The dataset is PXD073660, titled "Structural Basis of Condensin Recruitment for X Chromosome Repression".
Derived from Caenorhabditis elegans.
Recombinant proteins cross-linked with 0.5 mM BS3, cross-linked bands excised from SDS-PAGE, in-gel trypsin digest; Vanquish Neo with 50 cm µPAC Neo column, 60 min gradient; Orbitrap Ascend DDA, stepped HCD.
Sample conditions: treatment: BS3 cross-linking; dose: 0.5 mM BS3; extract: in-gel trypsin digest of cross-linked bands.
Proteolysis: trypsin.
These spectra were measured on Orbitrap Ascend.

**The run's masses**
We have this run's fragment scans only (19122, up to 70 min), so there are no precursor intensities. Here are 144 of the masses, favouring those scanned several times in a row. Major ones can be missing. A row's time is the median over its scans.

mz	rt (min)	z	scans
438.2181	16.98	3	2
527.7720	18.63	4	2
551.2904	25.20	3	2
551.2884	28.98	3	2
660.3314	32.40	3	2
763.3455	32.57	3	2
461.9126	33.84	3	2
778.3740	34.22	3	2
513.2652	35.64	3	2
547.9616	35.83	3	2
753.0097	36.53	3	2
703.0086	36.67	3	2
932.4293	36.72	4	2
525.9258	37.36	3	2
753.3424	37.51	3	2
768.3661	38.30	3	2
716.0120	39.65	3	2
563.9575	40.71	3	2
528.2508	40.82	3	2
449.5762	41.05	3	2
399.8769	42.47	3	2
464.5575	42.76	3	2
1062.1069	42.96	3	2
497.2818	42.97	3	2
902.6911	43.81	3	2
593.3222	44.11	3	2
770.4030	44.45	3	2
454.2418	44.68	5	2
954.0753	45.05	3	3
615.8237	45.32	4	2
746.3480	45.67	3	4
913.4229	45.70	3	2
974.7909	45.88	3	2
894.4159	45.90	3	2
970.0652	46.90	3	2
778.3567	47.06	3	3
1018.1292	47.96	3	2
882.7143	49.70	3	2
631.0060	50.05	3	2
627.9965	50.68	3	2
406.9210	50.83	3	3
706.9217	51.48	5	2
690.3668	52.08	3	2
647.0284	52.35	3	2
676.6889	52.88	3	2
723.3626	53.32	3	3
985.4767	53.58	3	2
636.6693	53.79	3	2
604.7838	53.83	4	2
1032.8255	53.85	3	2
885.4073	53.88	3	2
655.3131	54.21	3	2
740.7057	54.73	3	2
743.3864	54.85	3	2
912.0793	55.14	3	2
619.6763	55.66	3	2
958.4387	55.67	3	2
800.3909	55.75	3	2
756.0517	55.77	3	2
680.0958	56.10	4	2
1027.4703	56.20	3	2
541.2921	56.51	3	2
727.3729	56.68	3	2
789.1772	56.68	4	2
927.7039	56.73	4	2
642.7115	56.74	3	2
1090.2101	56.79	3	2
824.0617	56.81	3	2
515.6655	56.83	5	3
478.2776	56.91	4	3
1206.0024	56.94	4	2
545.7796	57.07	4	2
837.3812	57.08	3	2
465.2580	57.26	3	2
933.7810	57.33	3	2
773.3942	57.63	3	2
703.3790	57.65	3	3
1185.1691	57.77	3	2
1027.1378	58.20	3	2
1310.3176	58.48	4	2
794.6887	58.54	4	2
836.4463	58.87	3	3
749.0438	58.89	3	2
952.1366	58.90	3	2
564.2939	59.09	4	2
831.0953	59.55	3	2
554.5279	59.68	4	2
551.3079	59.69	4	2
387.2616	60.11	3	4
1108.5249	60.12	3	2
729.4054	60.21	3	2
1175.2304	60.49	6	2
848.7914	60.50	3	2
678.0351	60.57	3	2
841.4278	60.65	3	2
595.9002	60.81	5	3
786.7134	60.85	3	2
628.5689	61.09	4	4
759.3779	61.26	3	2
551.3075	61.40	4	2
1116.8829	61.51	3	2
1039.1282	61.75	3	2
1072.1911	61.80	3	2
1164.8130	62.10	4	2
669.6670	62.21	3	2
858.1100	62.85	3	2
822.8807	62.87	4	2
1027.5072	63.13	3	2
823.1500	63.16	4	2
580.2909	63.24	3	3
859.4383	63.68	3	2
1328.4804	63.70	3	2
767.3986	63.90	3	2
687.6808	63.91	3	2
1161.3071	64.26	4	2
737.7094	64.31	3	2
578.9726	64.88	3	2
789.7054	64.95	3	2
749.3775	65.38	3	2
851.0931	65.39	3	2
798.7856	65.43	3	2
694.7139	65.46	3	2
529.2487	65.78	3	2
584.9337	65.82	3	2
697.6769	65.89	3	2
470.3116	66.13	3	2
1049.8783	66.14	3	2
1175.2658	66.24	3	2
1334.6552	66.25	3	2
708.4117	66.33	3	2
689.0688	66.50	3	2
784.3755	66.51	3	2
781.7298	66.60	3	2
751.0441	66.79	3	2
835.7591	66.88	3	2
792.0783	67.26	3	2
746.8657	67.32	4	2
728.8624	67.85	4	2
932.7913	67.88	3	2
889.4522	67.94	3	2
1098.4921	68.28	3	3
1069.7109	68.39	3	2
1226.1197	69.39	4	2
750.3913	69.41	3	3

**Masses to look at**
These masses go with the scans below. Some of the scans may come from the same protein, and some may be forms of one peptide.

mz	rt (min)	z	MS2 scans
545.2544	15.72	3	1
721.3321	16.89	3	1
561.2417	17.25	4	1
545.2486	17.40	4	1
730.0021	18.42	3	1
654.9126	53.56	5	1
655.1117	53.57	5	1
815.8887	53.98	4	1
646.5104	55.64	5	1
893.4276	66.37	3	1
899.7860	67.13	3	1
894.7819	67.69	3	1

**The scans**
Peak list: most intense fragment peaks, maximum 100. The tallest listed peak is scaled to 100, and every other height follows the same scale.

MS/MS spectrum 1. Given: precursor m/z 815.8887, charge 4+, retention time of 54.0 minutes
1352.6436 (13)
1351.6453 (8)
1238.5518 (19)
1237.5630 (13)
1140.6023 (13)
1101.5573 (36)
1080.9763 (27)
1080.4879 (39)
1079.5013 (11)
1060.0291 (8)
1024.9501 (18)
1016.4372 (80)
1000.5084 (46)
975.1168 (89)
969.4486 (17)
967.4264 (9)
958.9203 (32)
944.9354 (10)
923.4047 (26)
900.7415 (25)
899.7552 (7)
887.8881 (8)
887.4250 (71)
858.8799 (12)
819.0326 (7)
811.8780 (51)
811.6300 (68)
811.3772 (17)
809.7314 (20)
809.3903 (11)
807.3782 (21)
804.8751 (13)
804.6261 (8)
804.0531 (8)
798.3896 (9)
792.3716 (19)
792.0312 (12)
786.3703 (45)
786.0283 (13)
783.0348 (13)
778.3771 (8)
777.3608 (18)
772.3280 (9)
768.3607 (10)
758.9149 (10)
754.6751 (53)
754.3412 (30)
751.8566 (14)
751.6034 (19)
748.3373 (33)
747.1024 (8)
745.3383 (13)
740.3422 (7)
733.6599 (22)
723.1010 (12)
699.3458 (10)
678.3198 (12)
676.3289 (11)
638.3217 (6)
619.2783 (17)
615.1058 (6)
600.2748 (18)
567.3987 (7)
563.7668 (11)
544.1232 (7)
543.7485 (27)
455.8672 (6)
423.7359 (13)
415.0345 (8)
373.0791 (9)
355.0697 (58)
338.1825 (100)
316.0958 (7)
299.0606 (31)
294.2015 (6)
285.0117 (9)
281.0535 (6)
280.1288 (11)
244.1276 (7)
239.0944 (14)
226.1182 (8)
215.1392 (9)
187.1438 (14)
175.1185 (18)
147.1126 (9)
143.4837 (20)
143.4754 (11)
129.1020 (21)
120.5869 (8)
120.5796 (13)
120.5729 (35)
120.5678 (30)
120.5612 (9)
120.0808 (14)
Candidates: {"AADDRNETGRPATPTM[+31.9898]EADKTLTSVFDYR": "90%"}
Explained peaks: {"120.0808": "immonium F", "175.1185": "y1", "187.1438": "internal TL-CO", "215.1392": "internal TL", "244.1276": "internal DK", "338.1825": "y2", "543.7485": "b10^2", "600.2748": "y4", "619.2783": "b12-NH3^2", "678.3198": "b13^2", "699.3458": "y5", "751.6034": "y26^4", "751.8566": "y26^4 iso1", "754.3412": "b21^3", "754.6751": "b21^3 iso1", "768.3607": "y6-H2O", "772.3280": "b7", "777.3608": "b15^2", "786.3703": "y6", "792.0312": "b22^3", "792.3716": "b22^3 iso1", "811.3772": "parent-H2O^4", "811.6300": "parent-NH3^4", "811.8780": "parent-NH3^4 iso1", "858.8799": "b16^2", "887.4250": "y7", "923.4047": "b17^2", "944.9354": "y16-NH3^2", "958.9203": "b18^2", "975.1168": "b27^3", "1000.5084": "y8", "1016.4372": "b19^2", "1079.5013": "y19-NH3^2", "1080.4879": "b20^2", "1101.5573": "y9", "1237.5630": "b12-NH3"}

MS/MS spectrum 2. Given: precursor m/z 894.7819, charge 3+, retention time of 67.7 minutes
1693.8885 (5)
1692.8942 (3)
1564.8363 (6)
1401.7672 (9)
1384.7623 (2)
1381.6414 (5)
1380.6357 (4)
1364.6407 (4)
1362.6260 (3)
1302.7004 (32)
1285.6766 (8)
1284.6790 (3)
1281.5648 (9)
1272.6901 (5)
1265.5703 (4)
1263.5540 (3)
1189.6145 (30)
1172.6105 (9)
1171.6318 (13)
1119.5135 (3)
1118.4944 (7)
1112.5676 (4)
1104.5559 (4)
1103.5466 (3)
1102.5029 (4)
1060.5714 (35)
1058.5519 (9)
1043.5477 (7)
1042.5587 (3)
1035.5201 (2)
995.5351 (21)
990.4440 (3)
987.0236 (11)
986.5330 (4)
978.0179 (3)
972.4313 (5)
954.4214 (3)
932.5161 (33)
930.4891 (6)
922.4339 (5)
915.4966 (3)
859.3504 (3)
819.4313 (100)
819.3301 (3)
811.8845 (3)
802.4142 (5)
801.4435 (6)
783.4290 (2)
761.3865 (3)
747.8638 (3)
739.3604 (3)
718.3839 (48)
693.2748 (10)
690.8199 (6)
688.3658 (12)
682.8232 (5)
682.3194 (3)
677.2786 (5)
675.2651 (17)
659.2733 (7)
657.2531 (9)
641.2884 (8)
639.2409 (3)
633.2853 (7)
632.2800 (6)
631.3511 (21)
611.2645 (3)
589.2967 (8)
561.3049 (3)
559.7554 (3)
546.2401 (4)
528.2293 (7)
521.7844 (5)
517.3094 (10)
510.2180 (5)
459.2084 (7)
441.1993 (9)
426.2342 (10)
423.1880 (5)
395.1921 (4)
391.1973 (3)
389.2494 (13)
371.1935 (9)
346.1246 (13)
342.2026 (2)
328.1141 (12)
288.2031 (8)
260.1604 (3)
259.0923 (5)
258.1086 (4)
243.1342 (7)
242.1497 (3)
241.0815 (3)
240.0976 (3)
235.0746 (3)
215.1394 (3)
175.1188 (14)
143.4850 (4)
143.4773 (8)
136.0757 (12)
Candidates: {"[+42.0106]-TDSLSM[+15.9949]PSIQYVLEQLTSNQTLR": "60%"}
Explained peaks: {"136.0757": "immonium Y", "175.1188": "y1", "215.1394": "internal LT", "235.0746": "internal SM[+15.9949]", "240.0976": "internal EQ-H2O", "241.0815": "b2-H2O", "242.1497": "internal IQ", "243.1342": "internal LE", "258.1086": "internal EQ", "259.0923": "b2", "288.2031": "y2", "328.1141": "b3-H2O", "342.2026": "internal VLE", "346.1246": "b3", "371.1935": "internal LEQ", "389.2494": "y3", "391.1973": "internal QYV", "426.2342": "internal PSIQ", "441.1993": "b4-H2O", "459.2084": "b4", "517.3094": "y4", "521.7844": "y9-H2O^2", "528.2293": "b5-H2O", "546.2401": "b5", "589.2967": "internal PSIQY", "631.3511": "y5", "675.2651": "b6-H2O", "688.3658": "internal PSIQYV", "693.2748": "b6", "718.3839": "y6", "819.4313": "y7", "859.3504": "b8-H2O", "915.4966": "y8-NH3", "932.5161": "y8", "972.4313": "b9-H2O", "986.5330": "y17-H2O^2", "987.0236": "y17-NH3^2", "990.4440": "b9", "995.5351": "y17^2", "1042.5587": "y9-H2O", "1043.5477": "y9-NH3", "1060.5714": "y9", "1112.5676": "y19^2", "1118.4944": "b10", "1189.6145": "y10", "1263.5540": "b11-H2O", "1281.5648": "b11", "1284.6790": "y11-H2O", "1285.6766": "y11-NH3", "1302.7004": "y11", "1362.6260": "b12-H2O", "1380.6357": "b12", "1381.6414": "b12 iso1", "1401.7672": "y12", "1564.8363": "y13", "1692.8942": "y14", "1693.8885": "y14 iso1"}

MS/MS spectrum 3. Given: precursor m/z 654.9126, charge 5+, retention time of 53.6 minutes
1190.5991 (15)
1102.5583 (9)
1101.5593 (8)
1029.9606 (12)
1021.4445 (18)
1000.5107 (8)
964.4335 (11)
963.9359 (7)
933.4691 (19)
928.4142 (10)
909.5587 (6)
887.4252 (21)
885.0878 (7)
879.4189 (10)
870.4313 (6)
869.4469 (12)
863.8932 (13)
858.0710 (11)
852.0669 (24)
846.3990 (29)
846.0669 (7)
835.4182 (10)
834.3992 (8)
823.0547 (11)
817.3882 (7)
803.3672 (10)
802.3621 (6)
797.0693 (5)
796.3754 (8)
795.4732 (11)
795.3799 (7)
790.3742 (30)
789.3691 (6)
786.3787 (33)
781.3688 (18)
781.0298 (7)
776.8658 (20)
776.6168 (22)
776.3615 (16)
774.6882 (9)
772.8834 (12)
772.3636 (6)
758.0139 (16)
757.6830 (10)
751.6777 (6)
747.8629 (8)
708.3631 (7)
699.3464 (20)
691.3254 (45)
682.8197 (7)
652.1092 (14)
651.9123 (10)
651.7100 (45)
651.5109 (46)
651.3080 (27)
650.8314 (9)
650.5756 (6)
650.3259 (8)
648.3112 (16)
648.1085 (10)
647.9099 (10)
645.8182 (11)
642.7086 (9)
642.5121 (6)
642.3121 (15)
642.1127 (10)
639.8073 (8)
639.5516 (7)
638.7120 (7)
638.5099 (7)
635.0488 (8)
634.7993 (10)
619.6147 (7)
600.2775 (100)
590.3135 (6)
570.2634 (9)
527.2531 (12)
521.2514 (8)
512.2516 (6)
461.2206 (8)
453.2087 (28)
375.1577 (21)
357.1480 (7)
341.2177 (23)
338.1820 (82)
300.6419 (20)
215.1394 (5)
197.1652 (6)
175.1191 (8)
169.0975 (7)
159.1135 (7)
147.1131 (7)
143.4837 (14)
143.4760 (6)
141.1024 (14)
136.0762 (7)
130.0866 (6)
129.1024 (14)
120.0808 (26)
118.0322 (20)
Relative to scan 1, this peptide measures about 10.00 Da heavier. The peaks in common include that scan's y1, y2, y4, y5, y6, y7, y8 and y9. Shifted by that mass, divided by the ion's charge: scan 1's b16^2 to 863.8932, b17^2 to 928.4142, b18^2 to 963.9359, b19^2 to 1021.4445, b21^3 to 757.6830.
Candidates: {"[+26.0157]-AADDRNETGRPATPTM[+15.9949]EADKTLTSVFDYR": "75%"}
Explained peaks: {"120.0808": "immonium F", "136.0762": "immonium Y", "141.1024": "a2", "169.0975": "b2", "175.1191": "y1", "215.1394": "internal TL", "300.6419": "y4^2", "338.1820": "y2", "453.2087": "y3", "461.2206": "b13^3", "527.2531": "b15^3", "600.2775": "y4", "642.1127": "parent-CH4SO^5", "642.3121": "parent-CH4SO^5 iso1", "642.5121": "parent-CH4SO^5 iso2", "642.7086": "parent-CH4SO^5 iso3", "651.3080": "parent-H2O^5", "651.5109": "parent-NH3^5", "651.7100": "parent-NH3^5 iso1", "651.9123": "parent-NH3^5 iso2", "652.1092": "parent-NH3^5 iso3", "682.8197": "b13-NH3^2", "691.3254": "b13^2", "699.3464": "y5", "708.3631": "y12^2", "757.6830": "b21^3", "758.0139": "b21^3 iso1", "772.8834": "y13^2", "781.3688": "b15-H2O^2", "786.3787": "y6", "790.3742": "b15^2", "795.3799": "b22^3", "846.3990": "y14^2", "858.0710": "b24^3", "863.8932": "b16^2", "887.4252": "y7", "928.4142": "b17^2", "963.9359": "b18^2", "964.4335": "b18^2 iso1", "1000.5107": "y8", "1021.4445": "b19^2", "1101.5593": "y9", "1102.5583": "y9 iso1"}

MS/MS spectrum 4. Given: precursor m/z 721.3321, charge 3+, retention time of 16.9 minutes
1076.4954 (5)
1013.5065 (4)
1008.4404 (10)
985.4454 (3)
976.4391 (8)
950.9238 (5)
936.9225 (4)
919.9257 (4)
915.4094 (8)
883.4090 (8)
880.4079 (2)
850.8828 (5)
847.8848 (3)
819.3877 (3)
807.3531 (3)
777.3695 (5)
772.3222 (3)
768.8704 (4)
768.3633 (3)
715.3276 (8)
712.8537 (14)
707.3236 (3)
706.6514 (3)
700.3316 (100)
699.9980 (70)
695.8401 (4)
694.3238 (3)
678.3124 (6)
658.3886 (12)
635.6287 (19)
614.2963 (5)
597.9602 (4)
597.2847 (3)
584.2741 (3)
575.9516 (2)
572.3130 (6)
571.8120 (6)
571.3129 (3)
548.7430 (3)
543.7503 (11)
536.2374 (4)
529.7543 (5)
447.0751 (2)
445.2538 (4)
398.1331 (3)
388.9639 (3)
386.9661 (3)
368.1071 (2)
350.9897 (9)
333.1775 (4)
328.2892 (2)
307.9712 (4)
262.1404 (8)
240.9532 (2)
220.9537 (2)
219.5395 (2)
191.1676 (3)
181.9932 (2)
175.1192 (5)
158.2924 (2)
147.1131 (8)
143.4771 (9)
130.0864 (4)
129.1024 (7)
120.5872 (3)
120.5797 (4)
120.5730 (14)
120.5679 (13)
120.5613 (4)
Relative to scan 1, the neutral mass is about 1098.55 Da lighter. The peaks in common include that scan's b7, b10^2, b13^2 and b15^2.
Candidates: {"AADDRNETGRPATPTM[+15.9949]EADK": "90%"}
Explained peaks: {"129.1024": "y1-H2O", "130.0864": "y1-NH3", "147.1131": "y1", "262.1404": "y2", "333.1775": "y3", "543.7503": "b10^2", "635.6287": "y17^3", "678.3124": "b13^2", "695.8401": "y13^2", "699.9980": "parent-CH4SO^3", "700.3316": "parent-CH4SO^3 iso1", "715.3276": "parent-H2O^3", "768.3633": "b15-H2O^2", "768.8704": "b15-H2O^2 iso1", "772.3222": "b7", "777.3695": "b15^2", "807.3531": "y7", "850.8828": "b16^2", "915.4094": "b17^2", "950.9238": "b18^2", "1008.4404": "b19^2", "1076.4954": "y10"}

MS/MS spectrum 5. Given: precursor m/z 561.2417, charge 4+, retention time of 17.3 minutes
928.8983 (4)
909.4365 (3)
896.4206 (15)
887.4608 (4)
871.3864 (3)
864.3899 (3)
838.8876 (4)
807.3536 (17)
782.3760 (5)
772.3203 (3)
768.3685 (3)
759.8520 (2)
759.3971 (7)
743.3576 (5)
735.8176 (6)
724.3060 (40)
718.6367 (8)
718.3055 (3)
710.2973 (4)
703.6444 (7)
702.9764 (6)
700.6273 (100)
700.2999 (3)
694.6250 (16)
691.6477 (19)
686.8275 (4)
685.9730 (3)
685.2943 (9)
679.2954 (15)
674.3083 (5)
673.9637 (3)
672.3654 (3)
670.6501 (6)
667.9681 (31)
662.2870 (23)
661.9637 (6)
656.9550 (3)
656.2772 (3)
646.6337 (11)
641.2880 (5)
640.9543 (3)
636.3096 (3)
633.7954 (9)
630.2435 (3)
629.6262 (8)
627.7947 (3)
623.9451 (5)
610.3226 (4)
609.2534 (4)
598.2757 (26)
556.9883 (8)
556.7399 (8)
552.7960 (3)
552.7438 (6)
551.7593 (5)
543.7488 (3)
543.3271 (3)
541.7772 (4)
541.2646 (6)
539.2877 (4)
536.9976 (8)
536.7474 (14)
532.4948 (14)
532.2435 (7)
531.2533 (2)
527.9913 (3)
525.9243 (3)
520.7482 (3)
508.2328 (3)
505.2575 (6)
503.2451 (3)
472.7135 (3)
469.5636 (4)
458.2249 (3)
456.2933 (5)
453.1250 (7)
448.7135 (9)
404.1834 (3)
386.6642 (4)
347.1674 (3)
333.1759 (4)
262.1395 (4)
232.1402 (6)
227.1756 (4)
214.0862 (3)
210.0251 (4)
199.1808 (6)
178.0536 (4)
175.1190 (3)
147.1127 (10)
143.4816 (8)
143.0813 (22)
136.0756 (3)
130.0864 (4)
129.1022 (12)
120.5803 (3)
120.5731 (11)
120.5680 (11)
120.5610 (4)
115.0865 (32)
Compared with scan 4, the neutral mass is about 79.96 Da heavier. Shared peaks include scan 4's b7, b10^2, y1, y2, y3 and y7. Moved by the same mass, divided by the ion's charge: scan 4's b13^2 to 718.3055, y13^2 to 735.8176, y17^3 to 662.2870.
Candidates: {"AADDRNETGRPAT[+79.9663]PTM[+15.9949]EADK": "98%"}
Explained peaks: {"115.0865": "a2", "129.1022": "y1-H2O", "130.0864": "y1-NH3", "143.0813": "b2", "147.1127": "y1", "262.1395": "y2", "333.1759": "y3", "386.6642": "b7^2", "404.1834": "y7^2", "536.7474": "parent-H3PO4^4", "536.9976": "parent-H3PO4^4 iso1", "543.7488": "b10^2", "556.7399": "parent-H2O^4", "556.9883": "parent-NH3^4", "609.2534": "y5", "623.9451": "y16^3", "627.7947": "b12^2", "636.3096": "y12-H3PO4^2", "662.2870": "y17^3", "685.2943": "y12^2", "686.8275": "y13-H3PO4^2", "700.6273": "y18^3", "710.2973": "y6", "718.3055": "b13^2", "724.3060": "y19^3", "735.8176": "y13^2", "743.3576": "y7-CH4SO", "768.3685": "b15-H3PO4^2", "772.3203": "b7", "807.3536": "y7"}

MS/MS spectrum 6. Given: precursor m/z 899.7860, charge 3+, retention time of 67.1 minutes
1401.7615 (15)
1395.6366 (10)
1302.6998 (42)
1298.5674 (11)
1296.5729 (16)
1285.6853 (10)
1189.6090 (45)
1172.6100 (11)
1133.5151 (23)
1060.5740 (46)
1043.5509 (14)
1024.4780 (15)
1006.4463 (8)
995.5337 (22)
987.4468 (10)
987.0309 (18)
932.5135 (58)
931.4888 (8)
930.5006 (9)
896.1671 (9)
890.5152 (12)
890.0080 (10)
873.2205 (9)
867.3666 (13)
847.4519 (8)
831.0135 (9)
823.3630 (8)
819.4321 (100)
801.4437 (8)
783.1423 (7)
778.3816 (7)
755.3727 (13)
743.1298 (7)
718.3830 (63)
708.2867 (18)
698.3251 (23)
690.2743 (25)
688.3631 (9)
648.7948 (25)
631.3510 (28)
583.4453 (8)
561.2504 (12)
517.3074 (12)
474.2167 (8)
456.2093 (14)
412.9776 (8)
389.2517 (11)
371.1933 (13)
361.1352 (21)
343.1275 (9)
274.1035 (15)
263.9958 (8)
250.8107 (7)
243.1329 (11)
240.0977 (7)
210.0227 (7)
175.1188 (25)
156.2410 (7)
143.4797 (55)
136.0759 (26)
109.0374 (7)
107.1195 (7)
Candidates: {"TD[+57.0215]SLSM[+15.9949]PSIQYVLEQLTSNQTLR": "55%", "[+57.0215]-TDSLSM[+15.9949]PSIQYVLEQLTSNQTLR": "15%"}
Explained peaks (best match): {"136.0759": "immonium Y", "175.1188": "y1", "243.1329": "internal LE", "274.1035": "b2", "343.1275": "b3-H2O", "361.1352": "b3", "371.1933": "internal LEQ", "389.2517": "y3", "456.2093": "b4-H2O", "474.2167": "b4", "517.3074": "y4", "561.2504": "b5", "631.3510": "y5", "688.3631": "internal PSIQYV", "690.2743": "b6-H2O", "708.2867": "b6", "718.3830": "y6", "819.4321": "y7", "932.5135": "y8", "987.4468": "b9-H2O", "995.5337": "y17^2", "1043.5509": "y9-NH3", "1060.5740": "y9", "1133.5151": "b10", "1189.6090": "y10", "1285.6853": "y11-NH3", "1296.5729": "b11", "1302.6998": "y11", "1395.6366": "b12", "1401.7615": "y12"}

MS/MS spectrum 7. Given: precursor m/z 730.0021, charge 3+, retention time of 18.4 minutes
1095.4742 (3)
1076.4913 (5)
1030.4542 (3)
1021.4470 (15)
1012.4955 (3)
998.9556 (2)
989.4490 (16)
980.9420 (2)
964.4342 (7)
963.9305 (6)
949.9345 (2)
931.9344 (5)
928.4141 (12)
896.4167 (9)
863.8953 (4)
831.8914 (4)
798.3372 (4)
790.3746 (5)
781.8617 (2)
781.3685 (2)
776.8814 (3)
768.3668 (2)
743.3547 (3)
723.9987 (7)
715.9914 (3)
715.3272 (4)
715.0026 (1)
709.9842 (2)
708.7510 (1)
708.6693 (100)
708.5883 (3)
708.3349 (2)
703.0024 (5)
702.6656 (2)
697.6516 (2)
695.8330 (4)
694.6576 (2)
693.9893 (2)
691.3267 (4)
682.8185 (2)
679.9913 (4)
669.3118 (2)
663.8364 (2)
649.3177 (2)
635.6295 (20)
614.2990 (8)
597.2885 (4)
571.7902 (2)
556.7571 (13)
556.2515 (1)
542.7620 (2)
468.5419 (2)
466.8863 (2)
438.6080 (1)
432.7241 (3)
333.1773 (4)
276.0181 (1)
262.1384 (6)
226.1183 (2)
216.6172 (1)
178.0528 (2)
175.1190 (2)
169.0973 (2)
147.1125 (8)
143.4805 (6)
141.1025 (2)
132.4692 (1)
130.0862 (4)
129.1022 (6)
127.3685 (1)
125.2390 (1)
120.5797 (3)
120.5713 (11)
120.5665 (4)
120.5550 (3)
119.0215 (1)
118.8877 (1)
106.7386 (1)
Candidates: {"[+26.0157]-AADDRNETGRPATPTM[+15.9949]EADK": "30%"}
Explained peaks: {"129.1022": "y1-H2O", "130.0862": "y1-NH3", "141.1025": "a2", "147.1125": "y1", "169.0973": "b2", "262.1384": "y2", "333.1773": "y3", "556.7571": "b10^2", "635.6295": "y17^3", "663.8364": "y13-CH4SO^2", "682.8185": "b13-NH3^2", "691.3267": "b13^2", "695.8330": "y13^2", "697.6516": "y19^3", "708.6693": "parent-CH4SO^3", "723.9987": "parent-H2O^3", "743.3547": "y7-CH4SO", "781.3685": "b15-H2O^2", "781.8617": "b15-NH3^2", "790.3746": "b15^2", "798.3372": "b7", "863.8953": "b16^2", "928.4141": "b17^2", "963.9305": "b18^2", "964.4342": "b18^2 iso1", "1012.4955": "y10-CH4SO", "1021.4470": "b19^2", "1076.4913": "y10", "1095.4742": "b10-NH3"}

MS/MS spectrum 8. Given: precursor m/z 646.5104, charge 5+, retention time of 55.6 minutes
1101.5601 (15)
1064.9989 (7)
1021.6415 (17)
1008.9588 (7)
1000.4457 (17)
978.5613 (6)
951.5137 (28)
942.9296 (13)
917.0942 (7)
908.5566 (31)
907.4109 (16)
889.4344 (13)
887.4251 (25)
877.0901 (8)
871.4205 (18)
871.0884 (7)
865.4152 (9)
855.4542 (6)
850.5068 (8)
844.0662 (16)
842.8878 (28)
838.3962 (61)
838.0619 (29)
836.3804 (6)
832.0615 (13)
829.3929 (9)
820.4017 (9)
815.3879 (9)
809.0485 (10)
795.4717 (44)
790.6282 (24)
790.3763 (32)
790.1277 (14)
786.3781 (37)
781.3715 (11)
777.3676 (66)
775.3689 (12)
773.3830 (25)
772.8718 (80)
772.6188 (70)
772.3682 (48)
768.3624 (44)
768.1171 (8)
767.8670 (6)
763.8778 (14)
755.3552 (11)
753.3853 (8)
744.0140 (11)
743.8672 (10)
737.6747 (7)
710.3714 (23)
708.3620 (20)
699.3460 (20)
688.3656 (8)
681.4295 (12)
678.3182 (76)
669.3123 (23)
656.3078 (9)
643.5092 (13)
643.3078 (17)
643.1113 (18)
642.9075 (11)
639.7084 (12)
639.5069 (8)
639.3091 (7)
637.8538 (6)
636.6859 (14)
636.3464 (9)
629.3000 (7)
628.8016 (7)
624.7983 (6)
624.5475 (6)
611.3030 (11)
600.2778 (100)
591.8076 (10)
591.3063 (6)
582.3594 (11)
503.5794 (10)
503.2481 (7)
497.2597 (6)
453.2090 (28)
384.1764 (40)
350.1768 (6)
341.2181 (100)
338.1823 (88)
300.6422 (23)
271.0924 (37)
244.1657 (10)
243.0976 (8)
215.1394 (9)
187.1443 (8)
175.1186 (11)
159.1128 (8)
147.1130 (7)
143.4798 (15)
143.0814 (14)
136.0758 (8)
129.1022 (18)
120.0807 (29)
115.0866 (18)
Against scan 1, this peptide measures about 32.01 Da lighter. Recurring here: scan 1's b15^2, y1, y2, y4, y5, y6, y7 and y9. Moved by the same mass, divided by the ion's charge: that scan's b16^2 to 842.8878, b17^2 to 907.4109, b18^2 to 942.9296, b19^2 to 1000.4457, b22^3 to 781.3715.
Candidates: {"AADDRNETGRPATPTMEADKTLTSVFDYR": "99%"}
Explained peaks: {"115.0866": "a2", "120.0807": "immonium F", "136.0758": "immonium Y", "143.0814": "b2", "175.1186": "y1", "187.1443": "internal TL-CO", "215.1394": "internal TL", "300.6422": "y4^2", "338.1823": "y2", "350.1768": "y5^2", "453.2090": "y3", "600.2778": "y4", "642.9075": "parent-H2O^5", "643.1113": "parent-NH3^5", "643.3078": "parent-NH3^5 iso1", "643.5092": "parent-NH3^5 iso2", "669.3123": "b13-H2O^2", "678.3182": "b13^2", "699.3460": "y5", "708.3620": "y12^2", "763.8778": "y13-H2O^2", "768.3624": "y6-H2O", "777.3676": "b15^2", "781.3715": "b22^3", "786.3781": "y6", "829.3929": "y14-H2O^2", "838.3962": "y14^2", "842.8878": "b16^2", "844.0662": "b24^3", "877.0901": "b25^3", "887.4251": "y7", "907.4109": "b17^2", "942.9296": "b18^2", "1000.4457": "b19^2", "1101.5601": "y9"}

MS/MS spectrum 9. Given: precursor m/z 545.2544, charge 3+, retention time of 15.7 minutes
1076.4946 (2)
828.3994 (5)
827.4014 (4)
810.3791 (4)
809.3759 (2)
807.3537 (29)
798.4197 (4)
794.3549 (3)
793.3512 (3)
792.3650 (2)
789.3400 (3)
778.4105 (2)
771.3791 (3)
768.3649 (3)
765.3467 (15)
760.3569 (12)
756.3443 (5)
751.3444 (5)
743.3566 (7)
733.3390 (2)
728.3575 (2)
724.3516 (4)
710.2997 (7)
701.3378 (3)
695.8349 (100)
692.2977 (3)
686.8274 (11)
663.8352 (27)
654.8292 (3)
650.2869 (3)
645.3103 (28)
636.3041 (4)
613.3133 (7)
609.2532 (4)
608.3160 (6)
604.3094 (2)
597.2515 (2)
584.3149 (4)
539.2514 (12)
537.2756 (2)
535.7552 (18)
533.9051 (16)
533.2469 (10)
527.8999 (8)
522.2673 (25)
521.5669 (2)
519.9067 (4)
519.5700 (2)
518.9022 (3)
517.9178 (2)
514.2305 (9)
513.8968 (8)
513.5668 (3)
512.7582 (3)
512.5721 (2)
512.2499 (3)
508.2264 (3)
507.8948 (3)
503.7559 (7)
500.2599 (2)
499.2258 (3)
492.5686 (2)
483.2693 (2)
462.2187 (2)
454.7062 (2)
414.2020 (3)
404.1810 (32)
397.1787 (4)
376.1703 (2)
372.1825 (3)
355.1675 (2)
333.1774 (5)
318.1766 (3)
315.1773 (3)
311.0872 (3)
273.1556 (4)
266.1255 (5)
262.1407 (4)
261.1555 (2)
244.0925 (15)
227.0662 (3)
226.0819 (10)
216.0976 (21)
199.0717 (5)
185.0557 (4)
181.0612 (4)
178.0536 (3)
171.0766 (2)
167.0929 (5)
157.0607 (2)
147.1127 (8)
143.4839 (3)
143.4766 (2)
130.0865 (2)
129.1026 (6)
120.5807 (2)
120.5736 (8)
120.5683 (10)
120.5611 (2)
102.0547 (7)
Compared with scan 4, this peptide measures about 528.23 Da lighter. Recurring here: that scan's y1, y2, y3, y7, y10 and y13^2. Shifted by that mass, divided by the ion's charge: that scan's b7 to 244.0925 (b2 here), b13^2 to 414.2020 (b8^2 here).
Candidates: {"NETGRPATPTM[+15.9949]EADK": "99%"}
Explained peaks: {"102.0547": "immonium E", "129.1026": "y1-H2O", "130.0865": "y1-NH3", "147.1127": "y1", "167.0929": "y3^2", "216.0976": "a2", "226.0819": "b2-H2O", "227.0662": "b2-NH3", "244.0925": "b2", "262.1407": "y2", "315.1773": "internal TGR", "333.1774": "y3", "355.1675": "b7-NH3^2", "372.1825": "y7-CH4SO^2", "404.1810": "y7^2", "414.2020": "b8^2", "454.7062": "y8^2", "462.2187": "y4", "539.2514": "parent-H2O^3", "609.2532": "y5", "613.3133": "y12-CH4SO^2", "636.3041": "y12-H2O^2", "645.3103": "y12^2", "663.8352": "y13-CH4SO^2", "686.8274": "y13-H2O^2", "692.2977": "y6-H2O", "695.8349": "y13^2", "710.2997": "y6", "728.3575": "y14-CH4SO^2", "743.3566": "y7-CH4SO", "751.3444": "y14-H2O^2", "760.3569": "y14^2", "789.3400": "y7-H2O", "807.3537": "y7", "810.3791": "b8-NH3", "827.4014": "b8", "1076.4946": "y10"}

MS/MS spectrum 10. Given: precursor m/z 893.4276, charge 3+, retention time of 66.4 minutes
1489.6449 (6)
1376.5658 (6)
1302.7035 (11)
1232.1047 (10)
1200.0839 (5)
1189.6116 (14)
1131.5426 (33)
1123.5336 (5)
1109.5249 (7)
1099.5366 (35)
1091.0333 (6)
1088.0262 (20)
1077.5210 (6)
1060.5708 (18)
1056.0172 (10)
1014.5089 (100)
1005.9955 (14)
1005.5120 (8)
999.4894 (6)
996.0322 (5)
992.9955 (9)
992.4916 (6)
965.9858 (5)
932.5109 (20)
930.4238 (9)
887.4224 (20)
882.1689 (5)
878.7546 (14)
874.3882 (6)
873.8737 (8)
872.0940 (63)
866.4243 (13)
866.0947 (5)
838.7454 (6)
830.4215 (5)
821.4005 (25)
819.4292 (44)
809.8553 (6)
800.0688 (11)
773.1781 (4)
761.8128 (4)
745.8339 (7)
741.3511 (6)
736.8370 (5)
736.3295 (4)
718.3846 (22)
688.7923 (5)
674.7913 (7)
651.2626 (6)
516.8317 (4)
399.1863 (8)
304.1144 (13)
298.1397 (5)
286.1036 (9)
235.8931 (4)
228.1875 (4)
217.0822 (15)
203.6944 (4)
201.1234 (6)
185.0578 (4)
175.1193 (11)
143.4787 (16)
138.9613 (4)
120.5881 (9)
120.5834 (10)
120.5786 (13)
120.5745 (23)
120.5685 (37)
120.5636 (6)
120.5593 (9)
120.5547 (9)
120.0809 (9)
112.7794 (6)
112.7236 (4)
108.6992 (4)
Candidates: no peptide assigned

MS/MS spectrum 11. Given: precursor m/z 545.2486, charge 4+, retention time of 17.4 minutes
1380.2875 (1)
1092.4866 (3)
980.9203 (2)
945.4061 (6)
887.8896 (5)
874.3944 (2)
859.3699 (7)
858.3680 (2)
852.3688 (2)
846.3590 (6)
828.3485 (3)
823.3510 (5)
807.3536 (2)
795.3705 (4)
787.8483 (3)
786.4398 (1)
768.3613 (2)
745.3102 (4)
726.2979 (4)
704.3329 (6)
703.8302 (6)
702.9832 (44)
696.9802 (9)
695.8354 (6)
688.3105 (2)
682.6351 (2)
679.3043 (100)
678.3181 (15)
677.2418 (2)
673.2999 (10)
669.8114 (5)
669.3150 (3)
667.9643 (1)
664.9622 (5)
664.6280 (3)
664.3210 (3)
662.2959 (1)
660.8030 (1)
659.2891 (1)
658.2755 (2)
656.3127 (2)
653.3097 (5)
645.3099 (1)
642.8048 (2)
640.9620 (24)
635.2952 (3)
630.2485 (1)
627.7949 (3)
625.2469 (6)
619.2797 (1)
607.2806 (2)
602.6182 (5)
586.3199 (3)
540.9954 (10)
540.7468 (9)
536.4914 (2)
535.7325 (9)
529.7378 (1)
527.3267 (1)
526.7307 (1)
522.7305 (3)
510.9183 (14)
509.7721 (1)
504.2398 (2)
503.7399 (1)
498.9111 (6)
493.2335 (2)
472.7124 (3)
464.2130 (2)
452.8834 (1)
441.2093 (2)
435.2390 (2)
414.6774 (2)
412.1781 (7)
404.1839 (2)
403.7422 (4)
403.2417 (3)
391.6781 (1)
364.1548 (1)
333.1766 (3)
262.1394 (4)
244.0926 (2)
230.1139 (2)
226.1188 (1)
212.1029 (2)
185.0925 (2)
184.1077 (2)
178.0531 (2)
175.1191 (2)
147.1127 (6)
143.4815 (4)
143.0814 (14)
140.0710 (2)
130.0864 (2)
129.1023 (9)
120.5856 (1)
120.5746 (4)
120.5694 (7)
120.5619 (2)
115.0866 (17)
Against scan 4, this peptide measures about 15.99 Da heavier. Recurring here: that scan's b13^2, y1, y2 and y3. Shifted by that mass, divided by the ion's charge: that scan's y7 to 823.3510, y10 to 1092.4866, y13^2 to 703.8302, y17^3 to 640.9620.
Candidates: {"AADDRNETGRPATPTM[+31.9898]EADK": "85%"}
Explained peaks: {"115.0866": "a2", "129.1023": "y1-H2O", "130.0864": "y1-NH3", "143.0814": "b2", "147.1127": "y1", "230.1139": "a3", "244.0926": "internal NE", "262.1394": "y2", "333.1766": "y3", "412.1781": "y7^2", "540.7468": "parent-H2O^4", "540.9954": "parent-NH3^4", "602.6182": "y16^3", "619.2797": "b12-NH3^2", "625.2469": "y5", "627.7949": "b12^2", "640.9620": "y17^3", "653.3097": "y12^2", "669.3150": "b13-H2O^2", "669.8114": "b13-NH3^2", "677.2418": "internal PTM[+31.9898]EAD", "678.3181": "b13^2", "679.3043": "y18^3", "702.9832": "y19^3", "703.8302": "y13^2", "704.3329": "y13^2 iso1", "726.2979": "y6", "823.3510": "y7", "1092.4866": "y10"}

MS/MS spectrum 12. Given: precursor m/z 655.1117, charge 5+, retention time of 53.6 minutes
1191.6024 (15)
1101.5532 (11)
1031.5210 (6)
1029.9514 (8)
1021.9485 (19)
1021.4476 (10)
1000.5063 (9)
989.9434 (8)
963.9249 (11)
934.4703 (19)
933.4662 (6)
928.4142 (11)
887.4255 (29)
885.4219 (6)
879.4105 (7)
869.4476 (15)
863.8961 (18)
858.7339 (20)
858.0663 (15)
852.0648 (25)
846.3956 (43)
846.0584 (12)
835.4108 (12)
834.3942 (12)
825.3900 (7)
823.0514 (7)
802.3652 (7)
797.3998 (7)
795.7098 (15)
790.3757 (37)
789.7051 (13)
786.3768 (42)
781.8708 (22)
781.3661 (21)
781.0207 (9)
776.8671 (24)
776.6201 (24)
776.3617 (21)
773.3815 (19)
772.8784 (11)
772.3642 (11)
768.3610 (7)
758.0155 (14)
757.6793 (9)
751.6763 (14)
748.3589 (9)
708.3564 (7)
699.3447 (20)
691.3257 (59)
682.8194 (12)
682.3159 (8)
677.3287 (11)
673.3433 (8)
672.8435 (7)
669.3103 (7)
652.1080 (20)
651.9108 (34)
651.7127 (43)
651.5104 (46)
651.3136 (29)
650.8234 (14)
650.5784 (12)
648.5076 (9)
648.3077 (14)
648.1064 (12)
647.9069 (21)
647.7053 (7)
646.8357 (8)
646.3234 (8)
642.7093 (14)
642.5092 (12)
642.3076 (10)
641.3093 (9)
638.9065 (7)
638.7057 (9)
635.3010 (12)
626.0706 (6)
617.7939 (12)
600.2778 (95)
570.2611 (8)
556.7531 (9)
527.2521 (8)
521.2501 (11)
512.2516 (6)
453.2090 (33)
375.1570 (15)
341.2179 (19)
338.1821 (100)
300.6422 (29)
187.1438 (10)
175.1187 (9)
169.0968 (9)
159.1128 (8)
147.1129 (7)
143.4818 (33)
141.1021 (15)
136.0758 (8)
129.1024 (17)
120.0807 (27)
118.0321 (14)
Relative to scan 8, the neutral mass is about 43.01 Da heavier. Shared peaks include that scan's y3, y4, y4^2, y5, y6, y7, y9 and y12^2. Shifted by that mass, divided by the ion's charge: that scan's b19^2 to 1021.9485, b22^3 to 795.7098.
Candidates: {"[+43.0058]-AADDRNETGRPATPTMEADKTLTSVFDYR": "75%"}
Explained peaks: {"120.0807": "immonium F", "136.0758": "immonium Y", "175.1187": "y1", "300.6422": "y4^2", "338.1821": "y2", "453.2090": "y3", "600.2778": "y4", "651.5104": "parent-H2O^5", "651.7127": "parent-H2O^5 iso1", "651.9108": "parent-H2O^5 iso2", "652.1080": "parent-H2O^5 iso3", "672.8435": "y11^2", "673.3433": "y11^2 iso1", "682.3159": "y5-NH3", "699.3447": "y5", "708.3564": "y12^2", "758.0155": "b21^3", "768.3610": "y6-H2O", "772.8784": "y13^2", "773.3815": "y13^2 iso1", "786.3768": "y6", "795.7098": "b22^3", "887.4255": "y7", "1000.5063": "y8", "1021.9485": "b19^2", "1101.5532": "y9"}

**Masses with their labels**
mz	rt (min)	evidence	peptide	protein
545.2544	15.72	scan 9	NETGRPATPTM[+15.9949]EADK	dpy-26
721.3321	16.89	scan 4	AADDRNETGRPATPTM[+15.9949]EADK	dpy-26
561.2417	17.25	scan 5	AADDRNETGRPAT[+79.9663]PTM[+15.9949]EADK	dpy-26
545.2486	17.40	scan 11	AADDRNETGRPATPTM[+31.9898]EADK	dpy-26
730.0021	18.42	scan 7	[+26.0157]-AADDRNETGRPATPTM[+15.9949]EADK (only a guess)	dpy-26, if the peptide is right
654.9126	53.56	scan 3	[+26.0157]-AADDRNETGRPATPTM[+15.9949]EADKTLTSVFDYR (uncertain)	dpy-26, if the peptide is right
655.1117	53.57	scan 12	[+43.0058]-AADDRNETGRPATPTMEADKTLTSVFDYR (uncertain)	dpy-26, if the peptide is right
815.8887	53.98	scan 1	AADDRNETGRPATPTM[+31.9898]EADKTLTSVFDYR	dpy-26
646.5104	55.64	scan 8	AADDRNETGRPATPTMEADKTLTSVFDYR	dpy-26
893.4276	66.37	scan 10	unknown	-
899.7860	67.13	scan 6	TD[+57.0215]SLSM[+15.9949]PSIQYVLEQLTSNQTLR (uncertain)	dpy-26, if the peptide is right
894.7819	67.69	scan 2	[+42.0106]-TDSLSM[+15.9949]PSIQYVLEQLTSNQTLR (uncertain)	dpy-26, if the peptide is right

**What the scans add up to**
- Scans 1, 4, 5, 8, 9 and 11: 3 peptides of Condensin complex subunit dpy-26 (dpy-26, G5EGE9). These scans cover residues 1048-1076 of its 1263 residues. Scans 2, 3, 6, 7 and 12 may belong here too.